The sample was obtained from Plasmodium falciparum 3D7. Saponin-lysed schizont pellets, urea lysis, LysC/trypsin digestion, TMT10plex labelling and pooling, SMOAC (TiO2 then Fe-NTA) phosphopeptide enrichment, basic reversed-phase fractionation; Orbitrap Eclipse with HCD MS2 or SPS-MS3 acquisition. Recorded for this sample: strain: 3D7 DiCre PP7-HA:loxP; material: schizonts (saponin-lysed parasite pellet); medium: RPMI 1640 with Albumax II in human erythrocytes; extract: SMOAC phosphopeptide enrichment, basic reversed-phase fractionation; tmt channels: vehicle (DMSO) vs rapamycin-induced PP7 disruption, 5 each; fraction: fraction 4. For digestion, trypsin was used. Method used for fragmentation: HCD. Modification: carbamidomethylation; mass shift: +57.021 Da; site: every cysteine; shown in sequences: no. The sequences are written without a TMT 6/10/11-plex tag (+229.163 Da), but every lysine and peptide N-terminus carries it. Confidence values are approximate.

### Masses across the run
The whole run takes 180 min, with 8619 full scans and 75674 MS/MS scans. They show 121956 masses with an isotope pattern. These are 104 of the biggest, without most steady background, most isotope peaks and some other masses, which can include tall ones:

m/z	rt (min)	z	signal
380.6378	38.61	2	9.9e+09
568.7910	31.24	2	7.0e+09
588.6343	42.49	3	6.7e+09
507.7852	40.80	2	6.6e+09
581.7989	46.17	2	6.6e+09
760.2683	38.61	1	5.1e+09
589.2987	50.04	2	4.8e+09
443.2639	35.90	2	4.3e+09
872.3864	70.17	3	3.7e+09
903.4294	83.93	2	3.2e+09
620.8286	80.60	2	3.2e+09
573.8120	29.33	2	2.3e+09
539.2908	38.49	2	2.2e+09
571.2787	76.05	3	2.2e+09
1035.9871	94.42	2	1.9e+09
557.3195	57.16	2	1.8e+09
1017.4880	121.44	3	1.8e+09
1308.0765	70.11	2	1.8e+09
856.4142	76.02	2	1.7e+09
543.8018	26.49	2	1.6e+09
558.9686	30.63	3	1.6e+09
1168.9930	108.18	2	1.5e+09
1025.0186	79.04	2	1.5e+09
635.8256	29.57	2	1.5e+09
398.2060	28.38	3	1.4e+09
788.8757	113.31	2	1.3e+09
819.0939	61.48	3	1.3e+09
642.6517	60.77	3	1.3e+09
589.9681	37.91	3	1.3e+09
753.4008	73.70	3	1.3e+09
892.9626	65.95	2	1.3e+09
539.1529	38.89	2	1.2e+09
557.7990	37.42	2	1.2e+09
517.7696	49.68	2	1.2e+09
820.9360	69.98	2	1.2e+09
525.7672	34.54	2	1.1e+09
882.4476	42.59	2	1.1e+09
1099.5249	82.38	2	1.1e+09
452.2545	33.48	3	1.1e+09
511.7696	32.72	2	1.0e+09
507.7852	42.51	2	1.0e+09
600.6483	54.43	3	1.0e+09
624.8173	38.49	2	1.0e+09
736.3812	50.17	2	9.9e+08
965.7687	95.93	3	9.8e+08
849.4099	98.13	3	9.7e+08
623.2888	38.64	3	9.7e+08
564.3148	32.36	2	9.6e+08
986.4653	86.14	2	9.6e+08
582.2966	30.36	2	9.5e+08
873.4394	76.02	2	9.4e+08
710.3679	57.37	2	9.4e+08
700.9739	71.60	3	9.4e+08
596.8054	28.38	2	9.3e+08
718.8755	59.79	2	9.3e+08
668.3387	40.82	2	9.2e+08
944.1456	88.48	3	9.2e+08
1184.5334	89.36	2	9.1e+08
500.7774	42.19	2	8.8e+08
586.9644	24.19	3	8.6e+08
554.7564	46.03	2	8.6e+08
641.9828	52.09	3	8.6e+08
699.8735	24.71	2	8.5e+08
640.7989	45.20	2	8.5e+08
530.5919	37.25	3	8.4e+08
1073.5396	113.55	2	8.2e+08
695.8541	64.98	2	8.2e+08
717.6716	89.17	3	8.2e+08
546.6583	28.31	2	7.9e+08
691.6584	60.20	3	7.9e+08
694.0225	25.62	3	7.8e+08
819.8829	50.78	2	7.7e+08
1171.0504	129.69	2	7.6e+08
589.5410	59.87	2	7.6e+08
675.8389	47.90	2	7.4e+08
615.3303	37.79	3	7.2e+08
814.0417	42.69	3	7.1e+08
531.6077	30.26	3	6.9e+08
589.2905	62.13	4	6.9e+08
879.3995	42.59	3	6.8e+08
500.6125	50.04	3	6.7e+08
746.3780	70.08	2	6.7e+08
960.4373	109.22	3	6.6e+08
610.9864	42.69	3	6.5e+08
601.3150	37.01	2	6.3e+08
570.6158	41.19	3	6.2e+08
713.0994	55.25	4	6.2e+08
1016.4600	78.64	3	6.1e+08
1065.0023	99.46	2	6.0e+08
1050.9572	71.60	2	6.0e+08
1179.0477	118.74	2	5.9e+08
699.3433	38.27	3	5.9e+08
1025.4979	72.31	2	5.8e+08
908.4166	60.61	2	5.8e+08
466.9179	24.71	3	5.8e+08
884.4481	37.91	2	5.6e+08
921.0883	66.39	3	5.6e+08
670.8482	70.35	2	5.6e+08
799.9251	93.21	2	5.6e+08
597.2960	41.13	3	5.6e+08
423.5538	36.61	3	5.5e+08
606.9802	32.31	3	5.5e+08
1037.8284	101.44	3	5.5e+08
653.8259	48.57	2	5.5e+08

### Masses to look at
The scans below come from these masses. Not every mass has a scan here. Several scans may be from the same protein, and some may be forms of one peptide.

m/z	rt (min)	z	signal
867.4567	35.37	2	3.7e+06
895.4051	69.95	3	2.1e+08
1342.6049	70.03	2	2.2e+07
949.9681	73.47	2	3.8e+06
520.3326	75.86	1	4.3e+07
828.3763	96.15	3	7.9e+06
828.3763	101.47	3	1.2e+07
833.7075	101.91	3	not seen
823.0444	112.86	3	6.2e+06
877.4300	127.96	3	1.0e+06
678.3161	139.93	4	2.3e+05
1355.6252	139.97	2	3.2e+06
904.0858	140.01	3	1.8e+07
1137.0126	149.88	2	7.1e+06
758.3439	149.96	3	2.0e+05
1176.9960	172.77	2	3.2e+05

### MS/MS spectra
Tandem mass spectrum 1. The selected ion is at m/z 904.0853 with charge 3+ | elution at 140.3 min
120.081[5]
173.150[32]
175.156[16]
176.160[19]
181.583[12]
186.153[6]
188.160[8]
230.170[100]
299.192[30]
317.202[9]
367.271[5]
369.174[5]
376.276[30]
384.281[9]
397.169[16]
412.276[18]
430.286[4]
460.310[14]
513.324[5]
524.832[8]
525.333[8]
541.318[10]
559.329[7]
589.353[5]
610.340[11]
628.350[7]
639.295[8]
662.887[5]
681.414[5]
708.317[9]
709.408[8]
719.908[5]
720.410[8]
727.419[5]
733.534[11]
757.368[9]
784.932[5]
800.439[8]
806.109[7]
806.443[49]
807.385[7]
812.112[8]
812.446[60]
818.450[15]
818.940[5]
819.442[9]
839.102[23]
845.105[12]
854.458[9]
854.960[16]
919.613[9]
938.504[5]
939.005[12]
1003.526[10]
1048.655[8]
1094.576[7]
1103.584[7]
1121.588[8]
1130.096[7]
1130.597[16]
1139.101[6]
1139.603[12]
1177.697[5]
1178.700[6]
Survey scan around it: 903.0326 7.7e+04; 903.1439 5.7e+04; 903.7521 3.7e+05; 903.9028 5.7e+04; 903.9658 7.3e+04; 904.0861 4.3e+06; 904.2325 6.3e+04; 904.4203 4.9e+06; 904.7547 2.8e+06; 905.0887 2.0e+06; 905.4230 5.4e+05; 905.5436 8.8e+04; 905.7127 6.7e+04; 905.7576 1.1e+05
Sequence: S(ph)IES(ph)VAS(ph)ENFEEWKK - 0.90
Source protein: Uncharacterized protein (PF3D7_0714200, Q8IBV5)
Matched peaks: 230.17 = intact tag | 376.28 = y1 | 412.28 = b2-H3PO4 | 397.17 = b1 | 854.96 = y10-H3PO4(2+) M+1 | 460.31 = y3(2+) | 733.53 = y2 | 541.32 = b3-H3PO4 | 919.61 = y3 | 708.32 = b4-H3PO4 | 854.46 = y10-H3PO4(2+) | 525.33 = y4(2+) M+1 | 524.83 = y4(2+) | 1048.66 = y4 | 639.30 = b3 | 720.41 = y7(2+) M+1 | 807.39 = b5-H3PO4 | 1178.70 = y5 M+1 | 1177.70 = y5 | 719.91 = y7(2+) | 589.35 = y5(2+) | 120.08 = imm(F) | 818.94 = y9-H3PO4(2+) | 662.89 = y6(2+) | 367.27 = y2(2+) | 369.17 = a1

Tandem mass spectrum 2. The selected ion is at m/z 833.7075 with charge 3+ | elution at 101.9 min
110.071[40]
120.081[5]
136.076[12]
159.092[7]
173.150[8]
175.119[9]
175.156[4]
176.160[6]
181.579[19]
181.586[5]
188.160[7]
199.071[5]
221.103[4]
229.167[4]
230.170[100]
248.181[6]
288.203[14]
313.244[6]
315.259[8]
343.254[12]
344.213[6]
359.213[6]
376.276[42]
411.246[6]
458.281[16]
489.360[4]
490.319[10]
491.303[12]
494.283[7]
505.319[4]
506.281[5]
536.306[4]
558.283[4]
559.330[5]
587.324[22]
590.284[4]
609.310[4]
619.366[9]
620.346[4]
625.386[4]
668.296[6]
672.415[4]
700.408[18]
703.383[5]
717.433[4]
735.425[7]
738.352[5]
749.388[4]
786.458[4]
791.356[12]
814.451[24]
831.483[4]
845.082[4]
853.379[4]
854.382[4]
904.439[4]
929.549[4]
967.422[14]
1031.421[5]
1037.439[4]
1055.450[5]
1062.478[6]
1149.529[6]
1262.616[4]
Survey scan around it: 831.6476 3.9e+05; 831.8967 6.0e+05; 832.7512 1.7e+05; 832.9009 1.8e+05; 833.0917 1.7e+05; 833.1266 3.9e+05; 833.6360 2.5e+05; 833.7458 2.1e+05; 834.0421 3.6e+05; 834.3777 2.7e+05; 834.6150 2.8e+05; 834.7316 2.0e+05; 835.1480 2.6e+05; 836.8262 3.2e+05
Sequence: IDELNM(ox)NLS(ph)INDEDM(ox)HVR - 0.99
Source protein: Uncharacterized protein (PF3D7_0714200, Q8IBV5)
Matched peaks: 230.17 = intact tag | 110.07 = imm(H) | 814.45 = b5 | 587.32 = b3 | 700.41 = b4 | 458.28 = b2 | 967.42 = y8-CH4SO | 343.25 = b1 | 175.12 = y1 | 315.26 = a1 | 494.28 = y4-CH4SO | 411.25 = y3 | 559.33 = a3 | 738.35 = y6-CH4SO | 1031.42 = y8 | 609.31 = y5-CH4SO | 854.38 = y7-CH4SO M+1 | 853.38 = y7-CH4SO | 672.42 = a4 | 558.28 = y4 | 786.46 = a5

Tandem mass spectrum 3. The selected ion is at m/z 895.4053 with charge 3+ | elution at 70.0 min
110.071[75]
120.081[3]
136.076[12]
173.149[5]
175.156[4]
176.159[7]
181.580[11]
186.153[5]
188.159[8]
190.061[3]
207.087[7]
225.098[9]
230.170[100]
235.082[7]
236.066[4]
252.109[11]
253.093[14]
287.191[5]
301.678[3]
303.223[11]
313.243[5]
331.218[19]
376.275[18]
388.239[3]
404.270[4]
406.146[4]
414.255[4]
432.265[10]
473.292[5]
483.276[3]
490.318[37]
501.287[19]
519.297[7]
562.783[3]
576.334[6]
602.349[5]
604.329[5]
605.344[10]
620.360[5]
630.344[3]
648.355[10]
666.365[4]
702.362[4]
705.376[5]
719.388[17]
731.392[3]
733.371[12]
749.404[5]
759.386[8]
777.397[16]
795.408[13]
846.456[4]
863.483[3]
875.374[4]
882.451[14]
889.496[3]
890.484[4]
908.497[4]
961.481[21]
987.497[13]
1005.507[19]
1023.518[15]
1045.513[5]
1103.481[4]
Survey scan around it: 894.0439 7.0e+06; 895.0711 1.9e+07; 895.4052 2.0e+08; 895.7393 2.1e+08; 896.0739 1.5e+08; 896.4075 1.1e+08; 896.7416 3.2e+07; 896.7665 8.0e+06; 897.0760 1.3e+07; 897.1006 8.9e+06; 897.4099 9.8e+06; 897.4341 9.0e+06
Sequence: TTSFELDHNGNNY(ph)YNDNK - 0.75 / TTS(ph)FELDHNGNNYYNDNK - 0.20
Source protein: Uncharacterized protein (PF3D7_0714200, Q8IBV5)
Matched peaks for the first candidate: 230.17 = intact tag | 110.07 = imm(H) | 490.32 = y2 | 1005.51 = b7-H2O | 331.22 = b1 | 501.29 = b3-H2O | 376.28 = y1 | 719.39 = y4 | 777.40 = b5-H2O | 1023.52 = b7 | 253.09 = internal DH | 882.45 = y5 | 795.41 = b5 | 136.08 = imm(Y) | 252.11 = internal HN | 303.22 = a1 | 432.27 = b2 | 648.36 = b4-H2O | 605.34 = y3 | 225.10 = internal DH-CO | 519.30 = b3 | 473.29 = y2-NH3 | 414.26 = b2-H2O | 666.37 = b4 | 702.36 = y4-NH3 | 404.27 = a2 | 890.48 = b6-H2O | 908.50 = b6 | 120.08 = imm(F)

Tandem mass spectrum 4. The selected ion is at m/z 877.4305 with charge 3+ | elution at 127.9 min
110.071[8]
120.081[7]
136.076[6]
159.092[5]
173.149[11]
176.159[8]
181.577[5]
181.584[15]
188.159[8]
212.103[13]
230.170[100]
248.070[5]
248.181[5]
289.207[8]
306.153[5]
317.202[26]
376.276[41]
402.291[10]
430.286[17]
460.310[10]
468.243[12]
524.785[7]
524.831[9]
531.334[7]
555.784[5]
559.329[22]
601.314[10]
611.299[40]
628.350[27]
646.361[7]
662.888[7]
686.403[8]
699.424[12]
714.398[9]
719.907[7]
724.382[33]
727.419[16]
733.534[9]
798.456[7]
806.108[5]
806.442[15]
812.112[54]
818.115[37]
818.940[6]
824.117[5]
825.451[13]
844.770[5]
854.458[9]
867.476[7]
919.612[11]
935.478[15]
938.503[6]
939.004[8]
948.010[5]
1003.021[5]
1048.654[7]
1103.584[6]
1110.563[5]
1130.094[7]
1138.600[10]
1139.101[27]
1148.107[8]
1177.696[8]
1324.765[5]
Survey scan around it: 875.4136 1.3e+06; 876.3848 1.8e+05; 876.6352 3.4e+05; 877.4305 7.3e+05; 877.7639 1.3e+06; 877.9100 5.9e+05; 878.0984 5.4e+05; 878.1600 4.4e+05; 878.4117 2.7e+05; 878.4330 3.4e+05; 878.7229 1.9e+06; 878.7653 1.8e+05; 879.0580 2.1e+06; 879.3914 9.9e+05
Compared with scan 1, the neutral mass is about 79.96 Da lighter. The peaks in common include scan 1's y2, y3, y3(2+), y4, y4(2+), y5, y6(2+) and y7(2+). Shifted by that mass: that scan's b1 to 317.20, b3 to 559.33.
Sequence: SIES(ph)VAS(ph)ENFEEWKK - 0.99
Source protein: Uncharacterized protein (PF3D7_0714200, Q8IBV5)
Matched peaks: 230.17 = intact tag | 376.28 = y1 | 628.35 = b4-H3PO4 | 317.20 = b1 | 559.33 = b3 | 430.29 = b2 | 727.42 = b5-H3PO4 | 919.61 = y3 | 402.29 = a2 | 460.31 = y3(2+) | 733.53 = y2 | 524.83 = y4(2+) | 854.46 = y10-H3PO4(2+) | 289.21 = a1 | 1177.70 = y5 | 798.46 = b6-H3PO4 | 120.08 = imm(F) | 662.89 = y6(2+) | 531.33 = a3 | 1048.65 = y4 | 719.91 = y7(2+) | 818.94 = y9-H3PO4(2+) | 1324.77 = y6 | 844.77 = prec-H3PO4(3+) | 159.09 = imm(W)

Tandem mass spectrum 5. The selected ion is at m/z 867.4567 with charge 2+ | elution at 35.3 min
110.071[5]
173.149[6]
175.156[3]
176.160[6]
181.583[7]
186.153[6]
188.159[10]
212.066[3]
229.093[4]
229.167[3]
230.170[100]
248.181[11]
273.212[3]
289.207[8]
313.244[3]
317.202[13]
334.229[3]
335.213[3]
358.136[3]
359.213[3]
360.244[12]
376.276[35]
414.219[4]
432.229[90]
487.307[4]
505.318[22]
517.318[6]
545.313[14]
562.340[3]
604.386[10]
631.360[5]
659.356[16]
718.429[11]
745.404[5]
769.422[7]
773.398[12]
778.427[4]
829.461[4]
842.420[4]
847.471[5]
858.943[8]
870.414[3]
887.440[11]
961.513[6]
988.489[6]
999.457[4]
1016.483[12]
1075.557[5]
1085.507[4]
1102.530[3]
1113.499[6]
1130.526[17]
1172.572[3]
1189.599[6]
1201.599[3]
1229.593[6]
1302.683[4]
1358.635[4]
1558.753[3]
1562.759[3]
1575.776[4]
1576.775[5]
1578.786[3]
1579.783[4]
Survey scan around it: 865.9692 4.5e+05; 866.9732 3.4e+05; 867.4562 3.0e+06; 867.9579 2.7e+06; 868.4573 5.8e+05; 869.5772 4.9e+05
Sequence: SDINNNENVEK - 0.99
Source protein: Uncharacterized protein (PF3D7_0714200, Q8IBV5)
Matched peaks: 230.17 = intact tag | 432.23 = b2 | 376.28 = y1 | 505.32 = y2 | 1130.53 = b8 | 659.36 = b4 | 545.31 = b3 | 317.20 = b1 | 773.40 = b5 | 1016.48 = b7 | 718.43 = y4 | 887.44 = b6 | 604.39 = y3 | 289.21 = a1 | 858.94 = prec-NH3(2+) | 1113.50 = b8-NH3 | 517.32 = a3 | 988.49 = a7 | 1189.60 = y8 | 961.51 = y6 | 1229.59 = b9 | 745.40 = a5 | 631.36 = a4 | 847.47 = y5 | 1075.56 = y7 | 487.31 = y2-H2O | 229.09 = internal NN | 414.22 = b2-H2O | 999.46 = b7-NH3 | 829.46 = y5-H2O | 1358.64 = b10 | 1302.68 = y9 | 870.41 = b6-NH3 | 1102.53 = a8 | 1172.57 = y8-NH3 | 358.14 = internal NNE | 1201.60 = a9

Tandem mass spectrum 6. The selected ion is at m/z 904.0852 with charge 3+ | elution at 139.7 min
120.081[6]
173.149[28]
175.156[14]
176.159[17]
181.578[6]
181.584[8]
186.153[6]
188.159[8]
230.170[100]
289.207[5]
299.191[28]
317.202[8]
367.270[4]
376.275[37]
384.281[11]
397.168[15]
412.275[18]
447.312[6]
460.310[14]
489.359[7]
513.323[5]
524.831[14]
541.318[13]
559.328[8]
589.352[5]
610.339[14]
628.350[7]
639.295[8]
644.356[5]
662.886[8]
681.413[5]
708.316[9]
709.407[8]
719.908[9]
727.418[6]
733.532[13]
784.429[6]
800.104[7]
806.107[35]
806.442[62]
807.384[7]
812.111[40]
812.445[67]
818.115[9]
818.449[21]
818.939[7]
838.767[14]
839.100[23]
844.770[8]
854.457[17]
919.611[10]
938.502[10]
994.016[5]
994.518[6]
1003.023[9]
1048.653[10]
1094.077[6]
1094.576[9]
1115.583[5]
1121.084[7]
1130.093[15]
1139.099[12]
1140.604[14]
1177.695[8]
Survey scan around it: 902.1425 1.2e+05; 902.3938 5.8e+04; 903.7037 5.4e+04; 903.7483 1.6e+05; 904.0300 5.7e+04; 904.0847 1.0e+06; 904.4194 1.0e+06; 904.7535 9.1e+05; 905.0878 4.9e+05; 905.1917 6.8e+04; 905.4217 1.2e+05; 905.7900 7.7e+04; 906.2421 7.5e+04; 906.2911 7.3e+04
The same precursor as scan 1. The peaks in common include that scan's y3, y3(2+), y4, y4(2+), y5, y5(2+), y6(2+) and y7(2+).
Sequence: S(ph)IES(ph)VAS(ph)ENFEEWKK - 0.98
Source protein: Uncharacterized protein (PF3D7_0714200, Q8IBV5)
Matched peaks: 230.17 = intact tag | 376.28 = y1 | 412.28 = b2-H3PO4 | 854.46 = y10-H3PO4(2+) | 397.17 = b1 | 460.31 = y3(2+) | 524.83 = y4(2+) | 733.53 = y2 | 541.32 = b3-H3PO4 | 919.61 = y3 | 1048.65 = y4 | 708.32 = b4-H3PO4 | 719.91 = y7(2+) | 639.30 = b3 | 662.89 = y6(2+) | 1177.70 = y5 | 818.94 = y9-H3PO4(2+) | 807.38 = b5-H3PO4 | 784.43 = y8(2+) | 120.08 = imm(F) | 589.35 = y5(2+) | 367.27 = y2(2+)

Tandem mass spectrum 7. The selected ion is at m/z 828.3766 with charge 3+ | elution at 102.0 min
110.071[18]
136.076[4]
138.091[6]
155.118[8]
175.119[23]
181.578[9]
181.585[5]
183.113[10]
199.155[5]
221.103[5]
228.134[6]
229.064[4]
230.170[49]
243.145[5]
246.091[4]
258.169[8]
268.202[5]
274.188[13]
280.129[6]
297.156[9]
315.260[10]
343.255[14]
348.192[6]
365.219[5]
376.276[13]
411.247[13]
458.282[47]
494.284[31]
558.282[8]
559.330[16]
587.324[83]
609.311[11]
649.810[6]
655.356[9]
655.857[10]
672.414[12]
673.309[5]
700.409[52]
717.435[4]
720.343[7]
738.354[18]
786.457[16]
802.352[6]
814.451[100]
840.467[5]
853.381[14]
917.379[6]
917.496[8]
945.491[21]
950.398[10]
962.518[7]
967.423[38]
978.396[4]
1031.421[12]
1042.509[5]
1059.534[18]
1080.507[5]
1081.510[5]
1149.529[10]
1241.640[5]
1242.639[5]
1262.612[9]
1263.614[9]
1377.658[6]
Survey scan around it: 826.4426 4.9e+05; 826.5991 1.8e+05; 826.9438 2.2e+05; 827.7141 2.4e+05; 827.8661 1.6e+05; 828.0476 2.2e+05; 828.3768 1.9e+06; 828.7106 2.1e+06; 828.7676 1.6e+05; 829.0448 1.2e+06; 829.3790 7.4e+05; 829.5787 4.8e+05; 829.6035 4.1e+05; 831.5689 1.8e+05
Relative to scan 2, this peptide measures about 15.99 Da lighter. Recurring here: scan 2's b2, b3, b4, b5, y1, y3, y4 and y8.
Sequence: IDELNMNLS(ph)INDEDM(ox)HVR - 0.99
Source protein: Uncharacterized protein (PF3D7_0714200, Q8IBV5)
Matched peaks: 814.45 = b5 | 587.32 = b3 | 700.41 = b4 | 230.17 = intact tag | 458.28 = b2 | 967.42 = y8-CH4SO | 494.28 = y4-CH4SO | 175.12 = y1 | 945.49 = b6 | 110.07 = imm(H) | 1059.53 = b7 | 738.35 = y6-CH4SO | 559.33 = a3 | 786.46 = a5 | 853.38 = y7-CH4SO | 343.26 = b1 | 411.25 = y3 | 274.19 = y2 | 672.41 = a4 | 1031.42 = y8 | 609.31 = y5-CH4SO | 315.26 = a1 | 558.28 = y4 | 917.50 = a6 | 917.38 = y7 | 802.35 = y6 | 228.13 = internal LN | 1242.64 = b9-H3PO4 M+1 | 1241.64 = b9-H3PO4 | 1042.51 = b7-NH3 | 1081.51 = y9-CH4SO M+1 | 1080.51 = y9-CH4SO | 673.31 = y5 | 246.09 = internal NM

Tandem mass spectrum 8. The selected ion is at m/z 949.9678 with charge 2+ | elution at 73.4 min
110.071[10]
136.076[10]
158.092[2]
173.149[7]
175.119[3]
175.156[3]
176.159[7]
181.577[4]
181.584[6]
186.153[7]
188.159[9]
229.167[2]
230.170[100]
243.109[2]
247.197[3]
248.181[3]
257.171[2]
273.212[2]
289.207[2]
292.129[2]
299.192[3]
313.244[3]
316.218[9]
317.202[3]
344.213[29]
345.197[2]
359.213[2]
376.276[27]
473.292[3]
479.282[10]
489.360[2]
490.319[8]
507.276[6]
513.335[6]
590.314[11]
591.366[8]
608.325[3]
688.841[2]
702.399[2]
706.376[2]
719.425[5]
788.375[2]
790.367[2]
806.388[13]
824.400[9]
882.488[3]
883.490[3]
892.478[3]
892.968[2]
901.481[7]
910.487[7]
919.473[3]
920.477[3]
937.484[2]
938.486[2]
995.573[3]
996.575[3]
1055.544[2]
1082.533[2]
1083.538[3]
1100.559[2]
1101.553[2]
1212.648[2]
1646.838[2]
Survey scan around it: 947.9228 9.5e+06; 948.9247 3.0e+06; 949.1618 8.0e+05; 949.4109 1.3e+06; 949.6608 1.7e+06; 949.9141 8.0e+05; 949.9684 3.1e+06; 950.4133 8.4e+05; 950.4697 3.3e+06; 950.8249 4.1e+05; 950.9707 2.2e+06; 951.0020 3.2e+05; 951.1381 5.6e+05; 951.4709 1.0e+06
Sequence: NYTT(ph)DLYQTNK - 0.90 / NYT(ph)TDLYQTNK - 0.05
Source protein: Uncharacterized protein (PF3D7_0714200, Q8IBV5)
Matched peaks for the first candidate: 230.17 = intact tag | 344.21 = b1 | 376.28 = y1 | 806.39 = b5-H3PO4 | 590.31 = b3-H2O | 479.28 = a2 | 136.08 = imm(Y) | 316.22 = a1 | 591.37 = y3 | 490.32 = y2 | 507.28 = b2 | 719.43 = y4 | 883.49 = y5 M+1 | 882.49 = y5 | 996.58 = y6 M+1 | 995.57 = y6 | 608.33 = b3 | 473.29 = y2-NH3 | 920.48 = b6-H3PO4 M+1 | 919.47 = b6-H3PO4 | 702.40 = y4-NH3 | 1082.53 = b7-H3PO4

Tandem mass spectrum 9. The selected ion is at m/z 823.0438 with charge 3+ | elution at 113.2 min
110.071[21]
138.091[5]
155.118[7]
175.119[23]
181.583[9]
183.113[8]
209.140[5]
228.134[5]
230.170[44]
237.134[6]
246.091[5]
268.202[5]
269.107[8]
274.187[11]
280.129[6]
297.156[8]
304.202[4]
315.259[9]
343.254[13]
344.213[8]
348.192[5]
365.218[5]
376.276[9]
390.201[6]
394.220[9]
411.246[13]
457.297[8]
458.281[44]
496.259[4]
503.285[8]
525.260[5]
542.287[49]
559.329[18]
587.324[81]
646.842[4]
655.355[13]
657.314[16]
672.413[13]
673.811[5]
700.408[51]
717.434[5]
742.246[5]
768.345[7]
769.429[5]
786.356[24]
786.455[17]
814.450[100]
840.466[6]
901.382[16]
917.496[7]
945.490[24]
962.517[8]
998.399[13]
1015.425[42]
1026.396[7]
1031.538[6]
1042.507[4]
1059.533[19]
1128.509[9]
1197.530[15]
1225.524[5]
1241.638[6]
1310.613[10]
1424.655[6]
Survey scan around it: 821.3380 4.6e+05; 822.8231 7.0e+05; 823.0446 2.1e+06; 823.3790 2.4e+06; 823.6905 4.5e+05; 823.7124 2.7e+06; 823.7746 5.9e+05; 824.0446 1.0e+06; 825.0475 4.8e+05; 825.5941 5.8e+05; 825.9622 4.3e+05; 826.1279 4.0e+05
Relative to scan 7, the neutral mass is about 16.00 Da lighter. The peaks in common include scan 7's b3, b4, b5, b6, b7, y1, y2 and y3. Shifted by that mass: that scan's y4 to 542.29, y5 to 657.31, y6 to 786.36, y7 to 901.38, y8 to 1015.43.
Sequence: IDELNMNLS(ph)INDEDMHVR - 0.99
Source protein: Uncharacterized protein (PF3D7_0714200, Q8IBV5)
Matched peaks: 814.45 = b5 | 587.32 = b3 | 700.41 = b4 | 542.29 = y4 | 458.28 = b2 | 230.17 = intact tag | 1015.43 = y8 | 945.49 = b6 | 786.36 = y6 | 175.12 = y1 | 110.07 = imm(H) | 1059.53 = b7 | 559.33 = a3 | 786.46 = a5 | 901.38 = y7 | 657.31 = y5 | 1197.53 = y10-H3PO4 | 672.41 = a4 | 998.40 = y8-NH3 | 411.25 = y3 | 343.25 = b1 | 274.19 = y2 | 1310.61 = y11-H3PO4 | 394.22 = y3-NH3 | 1128.51 = y9 | 315.26 = a1 | 269.11 = internal MH | 917.50 = a6 | 768.35 = y6-H2O | 1241.64 = b9-H3PO4 | 237.13 = internal HV | 1424.66 = y12-H3PO4 | 1031.54 = a7 | 525.26 = y4-NH3 | 209.14 = internal HV-CO | 246.09 = internal NM | 228.13 = internal LN | 1042.51 = b7-NH3

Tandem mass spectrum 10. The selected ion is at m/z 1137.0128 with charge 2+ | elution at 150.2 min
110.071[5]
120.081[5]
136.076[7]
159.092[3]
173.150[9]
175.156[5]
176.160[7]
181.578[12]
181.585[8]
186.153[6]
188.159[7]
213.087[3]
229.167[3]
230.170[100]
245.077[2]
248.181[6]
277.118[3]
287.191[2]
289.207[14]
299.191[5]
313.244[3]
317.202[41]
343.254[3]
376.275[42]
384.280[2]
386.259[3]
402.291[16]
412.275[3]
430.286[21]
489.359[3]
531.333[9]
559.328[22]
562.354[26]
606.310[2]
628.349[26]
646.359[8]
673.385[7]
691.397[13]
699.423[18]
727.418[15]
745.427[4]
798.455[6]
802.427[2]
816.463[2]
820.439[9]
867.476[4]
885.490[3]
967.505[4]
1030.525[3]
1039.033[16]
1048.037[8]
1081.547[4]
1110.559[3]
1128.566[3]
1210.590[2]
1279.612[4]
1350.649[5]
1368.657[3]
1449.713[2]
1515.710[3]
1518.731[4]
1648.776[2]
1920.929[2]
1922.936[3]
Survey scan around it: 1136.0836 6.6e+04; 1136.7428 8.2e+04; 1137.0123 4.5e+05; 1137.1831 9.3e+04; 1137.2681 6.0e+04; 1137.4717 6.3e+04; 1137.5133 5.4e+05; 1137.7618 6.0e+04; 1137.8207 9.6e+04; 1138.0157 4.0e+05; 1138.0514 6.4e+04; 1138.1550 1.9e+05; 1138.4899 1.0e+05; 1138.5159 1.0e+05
Compared with scan 4, the neutral mass is about 357.26 Da lighter. The peaks in common include scan 4's b1, b2, b3 and y1. Shifted by that mass: scan 4's y3 to 562.35 (y2 here), y4 to 691.40 (y3 here), y5 to 820.44 (y4 here), y6 to 967.51 (y5 here).
Sequence: SIES(ph)VAS(ph)ENFEEWK - 0.99
Source protein: Uncharacterized protein (PF3D7_0714200, Q8IBV5)
Matched peaks: 230.17 = intact tag | 376.28 = y1 | 317.20 = b1 | 562.35 = y2 | 628.35 = b4-H3PO4 | 559.33 = b3 | 430.29 = b2 | 402.29 = a2 | 727.42 = b5-H3PO4 | 289.21 = a1 | 691.40 = y3 | 820.44 = y4 | 531.33 = a3 | 673.39 = y3-H2O | 798.46 = b6-H3PO4 | 1350.65 = y9-H3PO4 | 120.08 = imm(F) | 1279.61 = y8-H3PO4 | 967.51 = y5 | 1081.55 = y6 | 159.09 = imm(W) | 277.12 = internal FE | 412.28 = b2-H2O | 1449.71 = y10-H3PO4 | 1210.59 = y7 | 802.43 = y4-H2O

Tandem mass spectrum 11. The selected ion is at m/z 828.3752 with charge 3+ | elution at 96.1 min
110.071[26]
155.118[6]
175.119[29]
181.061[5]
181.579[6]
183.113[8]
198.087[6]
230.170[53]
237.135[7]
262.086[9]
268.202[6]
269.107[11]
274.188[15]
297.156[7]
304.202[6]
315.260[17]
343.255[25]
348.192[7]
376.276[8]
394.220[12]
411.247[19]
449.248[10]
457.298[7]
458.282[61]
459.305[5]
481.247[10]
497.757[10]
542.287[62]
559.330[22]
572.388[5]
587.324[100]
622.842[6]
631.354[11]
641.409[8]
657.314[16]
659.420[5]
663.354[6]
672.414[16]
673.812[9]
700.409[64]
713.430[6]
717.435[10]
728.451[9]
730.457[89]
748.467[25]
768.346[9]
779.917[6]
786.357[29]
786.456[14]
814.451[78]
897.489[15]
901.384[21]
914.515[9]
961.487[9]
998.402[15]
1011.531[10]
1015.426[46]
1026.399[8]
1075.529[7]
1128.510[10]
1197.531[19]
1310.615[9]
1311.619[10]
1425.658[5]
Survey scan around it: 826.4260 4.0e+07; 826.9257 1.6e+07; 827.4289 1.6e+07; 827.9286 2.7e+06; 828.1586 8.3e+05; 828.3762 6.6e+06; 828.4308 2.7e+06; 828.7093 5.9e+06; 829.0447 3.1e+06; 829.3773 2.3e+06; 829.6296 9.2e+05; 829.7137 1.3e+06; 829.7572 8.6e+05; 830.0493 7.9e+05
The same precursor as scan 7, but 6 min earlier. A modification may sit on another residue here, which would move the fragments between the two sites. Shared peaks include that scan's b1, b2, b3, b4, b5, y1, y2 and y3.
Sequence: IDELNM(ox)NLS(ph)INDEDMHVR - 0.99
Source protein: Uncharacterized protein (PF3D7_0714200, Q8IBV5)
Matched peaks: 587.32 = b3 | 814.45 = b5 | 700.41 = b4 | 542.29 = y4 | 458.28 = b2 | 230.17 = intact tag | 1015.43 = y8 | 786.36 = y6 | 175.12 = y1 | 110.07 = imm(H) | 343.26 = b1 | 559.33 = a3 | 901.38 = y7 | 411.25 = y3 | 1197.53 = y10-H3PO4 | 315.26 = a1 | 672.41 = a4 | 657.31 = y5 | 274.19 = y2 | 897.49 = b6-CH4SO | 998.40 = y8-NH3 | 786.46 = a5 | 394.22 = y3-NH3 | 269.11 = internal MH | 1011.53 = b7-CH4SO | 1311.62 = y11-H3PO4 M+1 | 1128.51 = y9 | 768.35 = y6-H2O | 262.09 = internal NM(ox) | 1310.62 = y11-H3PO4 | 961.49 = b6 | 237.14 = internal HV | 1075.53 = b7

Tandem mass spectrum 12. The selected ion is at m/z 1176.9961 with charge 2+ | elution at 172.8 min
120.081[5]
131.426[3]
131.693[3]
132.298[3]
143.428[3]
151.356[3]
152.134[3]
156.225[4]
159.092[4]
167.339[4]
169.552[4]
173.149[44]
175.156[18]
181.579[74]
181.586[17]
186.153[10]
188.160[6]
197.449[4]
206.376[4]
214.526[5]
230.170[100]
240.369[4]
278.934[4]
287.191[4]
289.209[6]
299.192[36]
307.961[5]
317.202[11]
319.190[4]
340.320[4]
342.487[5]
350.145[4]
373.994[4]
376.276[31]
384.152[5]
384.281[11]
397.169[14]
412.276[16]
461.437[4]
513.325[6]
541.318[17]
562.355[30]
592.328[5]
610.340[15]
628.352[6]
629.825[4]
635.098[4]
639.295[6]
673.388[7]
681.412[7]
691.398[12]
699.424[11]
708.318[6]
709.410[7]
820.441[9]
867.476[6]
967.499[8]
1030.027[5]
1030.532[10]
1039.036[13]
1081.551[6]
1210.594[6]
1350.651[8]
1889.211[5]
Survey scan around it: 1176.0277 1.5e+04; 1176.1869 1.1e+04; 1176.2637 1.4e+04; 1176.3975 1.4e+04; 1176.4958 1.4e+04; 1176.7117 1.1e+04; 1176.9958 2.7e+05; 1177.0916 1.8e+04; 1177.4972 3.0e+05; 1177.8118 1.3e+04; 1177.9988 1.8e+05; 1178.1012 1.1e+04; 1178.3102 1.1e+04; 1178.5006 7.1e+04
Relative to scan 10, the neutral mass is about 79.97 Da heavier. Recurring here: scan 10's y1, y2, y3, y4, y6 and y7. Shifted by that mass: that scan's b1 to 397.17, b3 to 639.30.
Sequence: S(ph)IES(ph)VAS(ph)ENFEEWK - 0.99
Source protein: Uncharacterized protein (PF3D7_0714200, Q8IBV5)
Matched peaks: 230.17 = intact tag | 376.28 = y1 | 562.36 = y2 | 541.32 = b3-H3PO4 | 412.28 = b2-H3PO4 | 397.17 = b1 | 691.40 = y3 | 820.44 = y4 | 1350.65 = y9-H3PO4 | 673.39 = y3-H2O | 1210.59 = y7 | 639.30 = b3 | 1081.55 = y6 | 708.32 = b4-H3PO4 | 120.08 = imm(F) | 159.09 = imm(W)

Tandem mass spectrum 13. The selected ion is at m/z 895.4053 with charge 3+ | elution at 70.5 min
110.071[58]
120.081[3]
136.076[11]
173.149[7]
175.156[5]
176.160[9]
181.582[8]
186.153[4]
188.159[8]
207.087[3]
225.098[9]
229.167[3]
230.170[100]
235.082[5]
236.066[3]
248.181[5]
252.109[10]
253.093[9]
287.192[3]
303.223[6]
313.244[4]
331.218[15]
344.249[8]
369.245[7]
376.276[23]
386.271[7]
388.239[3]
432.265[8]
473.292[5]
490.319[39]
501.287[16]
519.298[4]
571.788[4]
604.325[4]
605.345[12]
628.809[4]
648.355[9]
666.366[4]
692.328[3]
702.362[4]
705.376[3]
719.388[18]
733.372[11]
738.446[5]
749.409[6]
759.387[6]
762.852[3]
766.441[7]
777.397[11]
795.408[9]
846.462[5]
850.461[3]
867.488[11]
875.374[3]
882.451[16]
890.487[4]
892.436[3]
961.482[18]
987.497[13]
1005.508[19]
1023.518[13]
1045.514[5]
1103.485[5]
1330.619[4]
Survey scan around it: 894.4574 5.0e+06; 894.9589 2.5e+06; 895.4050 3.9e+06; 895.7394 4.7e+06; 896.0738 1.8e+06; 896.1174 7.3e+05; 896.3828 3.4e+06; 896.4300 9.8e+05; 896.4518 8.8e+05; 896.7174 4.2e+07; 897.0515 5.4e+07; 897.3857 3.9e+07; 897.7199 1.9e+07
Sequence: TTS(ph)FELDHNGNNYYNDNK - 0.98
Source protein: Uncharacterized protein (PF3D7_0714200, Q8IBV5)
Matched peaks: 230.17 = intact tag | 110.07 = imm(H) | 490.32 = y2 | 376.28 = y1 | 1005.51 = b7-H3PO4 | 719.39 = y4 | 501.29 = b3-H3PO4 | 882.45 = y5 | 331.22 = b1 | 605.35 = y3 | 136.08 = imm(Y) | 777.40 = b5-H3PO4 | 252.11 = internal HN | 253.09 = internal DH | 225.10 = internal DH-CO | 648.36 = b4-H3PO4 | 432.27 = b2 | 303.22 = a1 | 1045.51 = y6 | 1103.49 = b7 | 473.29 = y2-NH3 | 628.81 = b9-H3PO4(2+) | 702.36 = y4-NH3 | 571.79 = b8-H3PO4(2+) | 1330.62 = y9 | 890.49 = b6-H3PO4 | 875.37 = b5 | 120.08 = imm(F)

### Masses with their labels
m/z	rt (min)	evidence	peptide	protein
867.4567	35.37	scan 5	SDINNNENVEK	Uncharacterized protein (Q8IBV5)
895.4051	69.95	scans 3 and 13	TTS(ph)FELDHNGNNYYNDNK	Uncharacterized protein (Q8IBV5)
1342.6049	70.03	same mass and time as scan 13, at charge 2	TTS(ph)FELDHNGNNYYNDNK	Uncharacterized protein (Q8IBV5)
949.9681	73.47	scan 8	NYTT(ph)DLYQTNK (site uncertain)	Uncharacterized protein (Q8IBV5)
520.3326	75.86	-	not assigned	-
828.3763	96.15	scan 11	IDELNM(ox)NLS(ph)INDEDMHVR	Uncharacterized protein (Q8IBV5)
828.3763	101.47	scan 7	IDELNMNLS(ph)INDEDM(ox)HVR	Uncharacterized protein (Q8IBV5)
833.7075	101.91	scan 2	IDELNM(ox)NLS(ph)INDEDM(ox)HVR	Uncharacterized protein (Q8IBV5)
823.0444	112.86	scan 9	IDELNMNLS(ph)INDEDMHVR	Uncharacterized protein (Q8IBV5)
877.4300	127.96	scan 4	SIES(ph)VAS(ph)ENFEEWKK	Uncharacterized protein (Q8IBV5)
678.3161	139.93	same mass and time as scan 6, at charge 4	S(ph)IES(ph)VAS(ph)ENFEEWKK	Uncharacterized protein (Q8IBV5)
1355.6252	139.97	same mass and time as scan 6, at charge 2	S(ph)IES(ph)VAS(ph)ENFEEWKK	Uncharacterized protein (Q8IBV5)
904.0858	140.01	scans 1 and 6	S(ph)IES(ph)VAS(ph)ENFEEWKK	Uncharacterized protein (Q8IBV5)
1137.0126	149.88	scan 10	SIES(ph)VAS(ph)ENFEEWK	Uncharacterized protein (Q8IBV5)
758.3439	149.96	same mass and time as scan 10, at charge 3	SIES(ph)VAS(ph)ENFEEWK	Uncharacterized protein (Q8IBV5)
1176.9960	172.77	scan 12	S(ph)IES(ph)VAS(ph)ENFEEWK	Uncharacterized protein (Q8IBV5)

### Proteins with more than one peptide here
- Scans 1, 2, 3, 4, 5, 6, 7, 8, 9, 10, 11, 12 and 13: 6 peptides of Uncharacterized protein (PF3D7_0714200, Q8IBV5). These scans cover residues 692-706, 824-841, 1047-1057, 1084-1101 and 1324-1334 of its 1361 residues.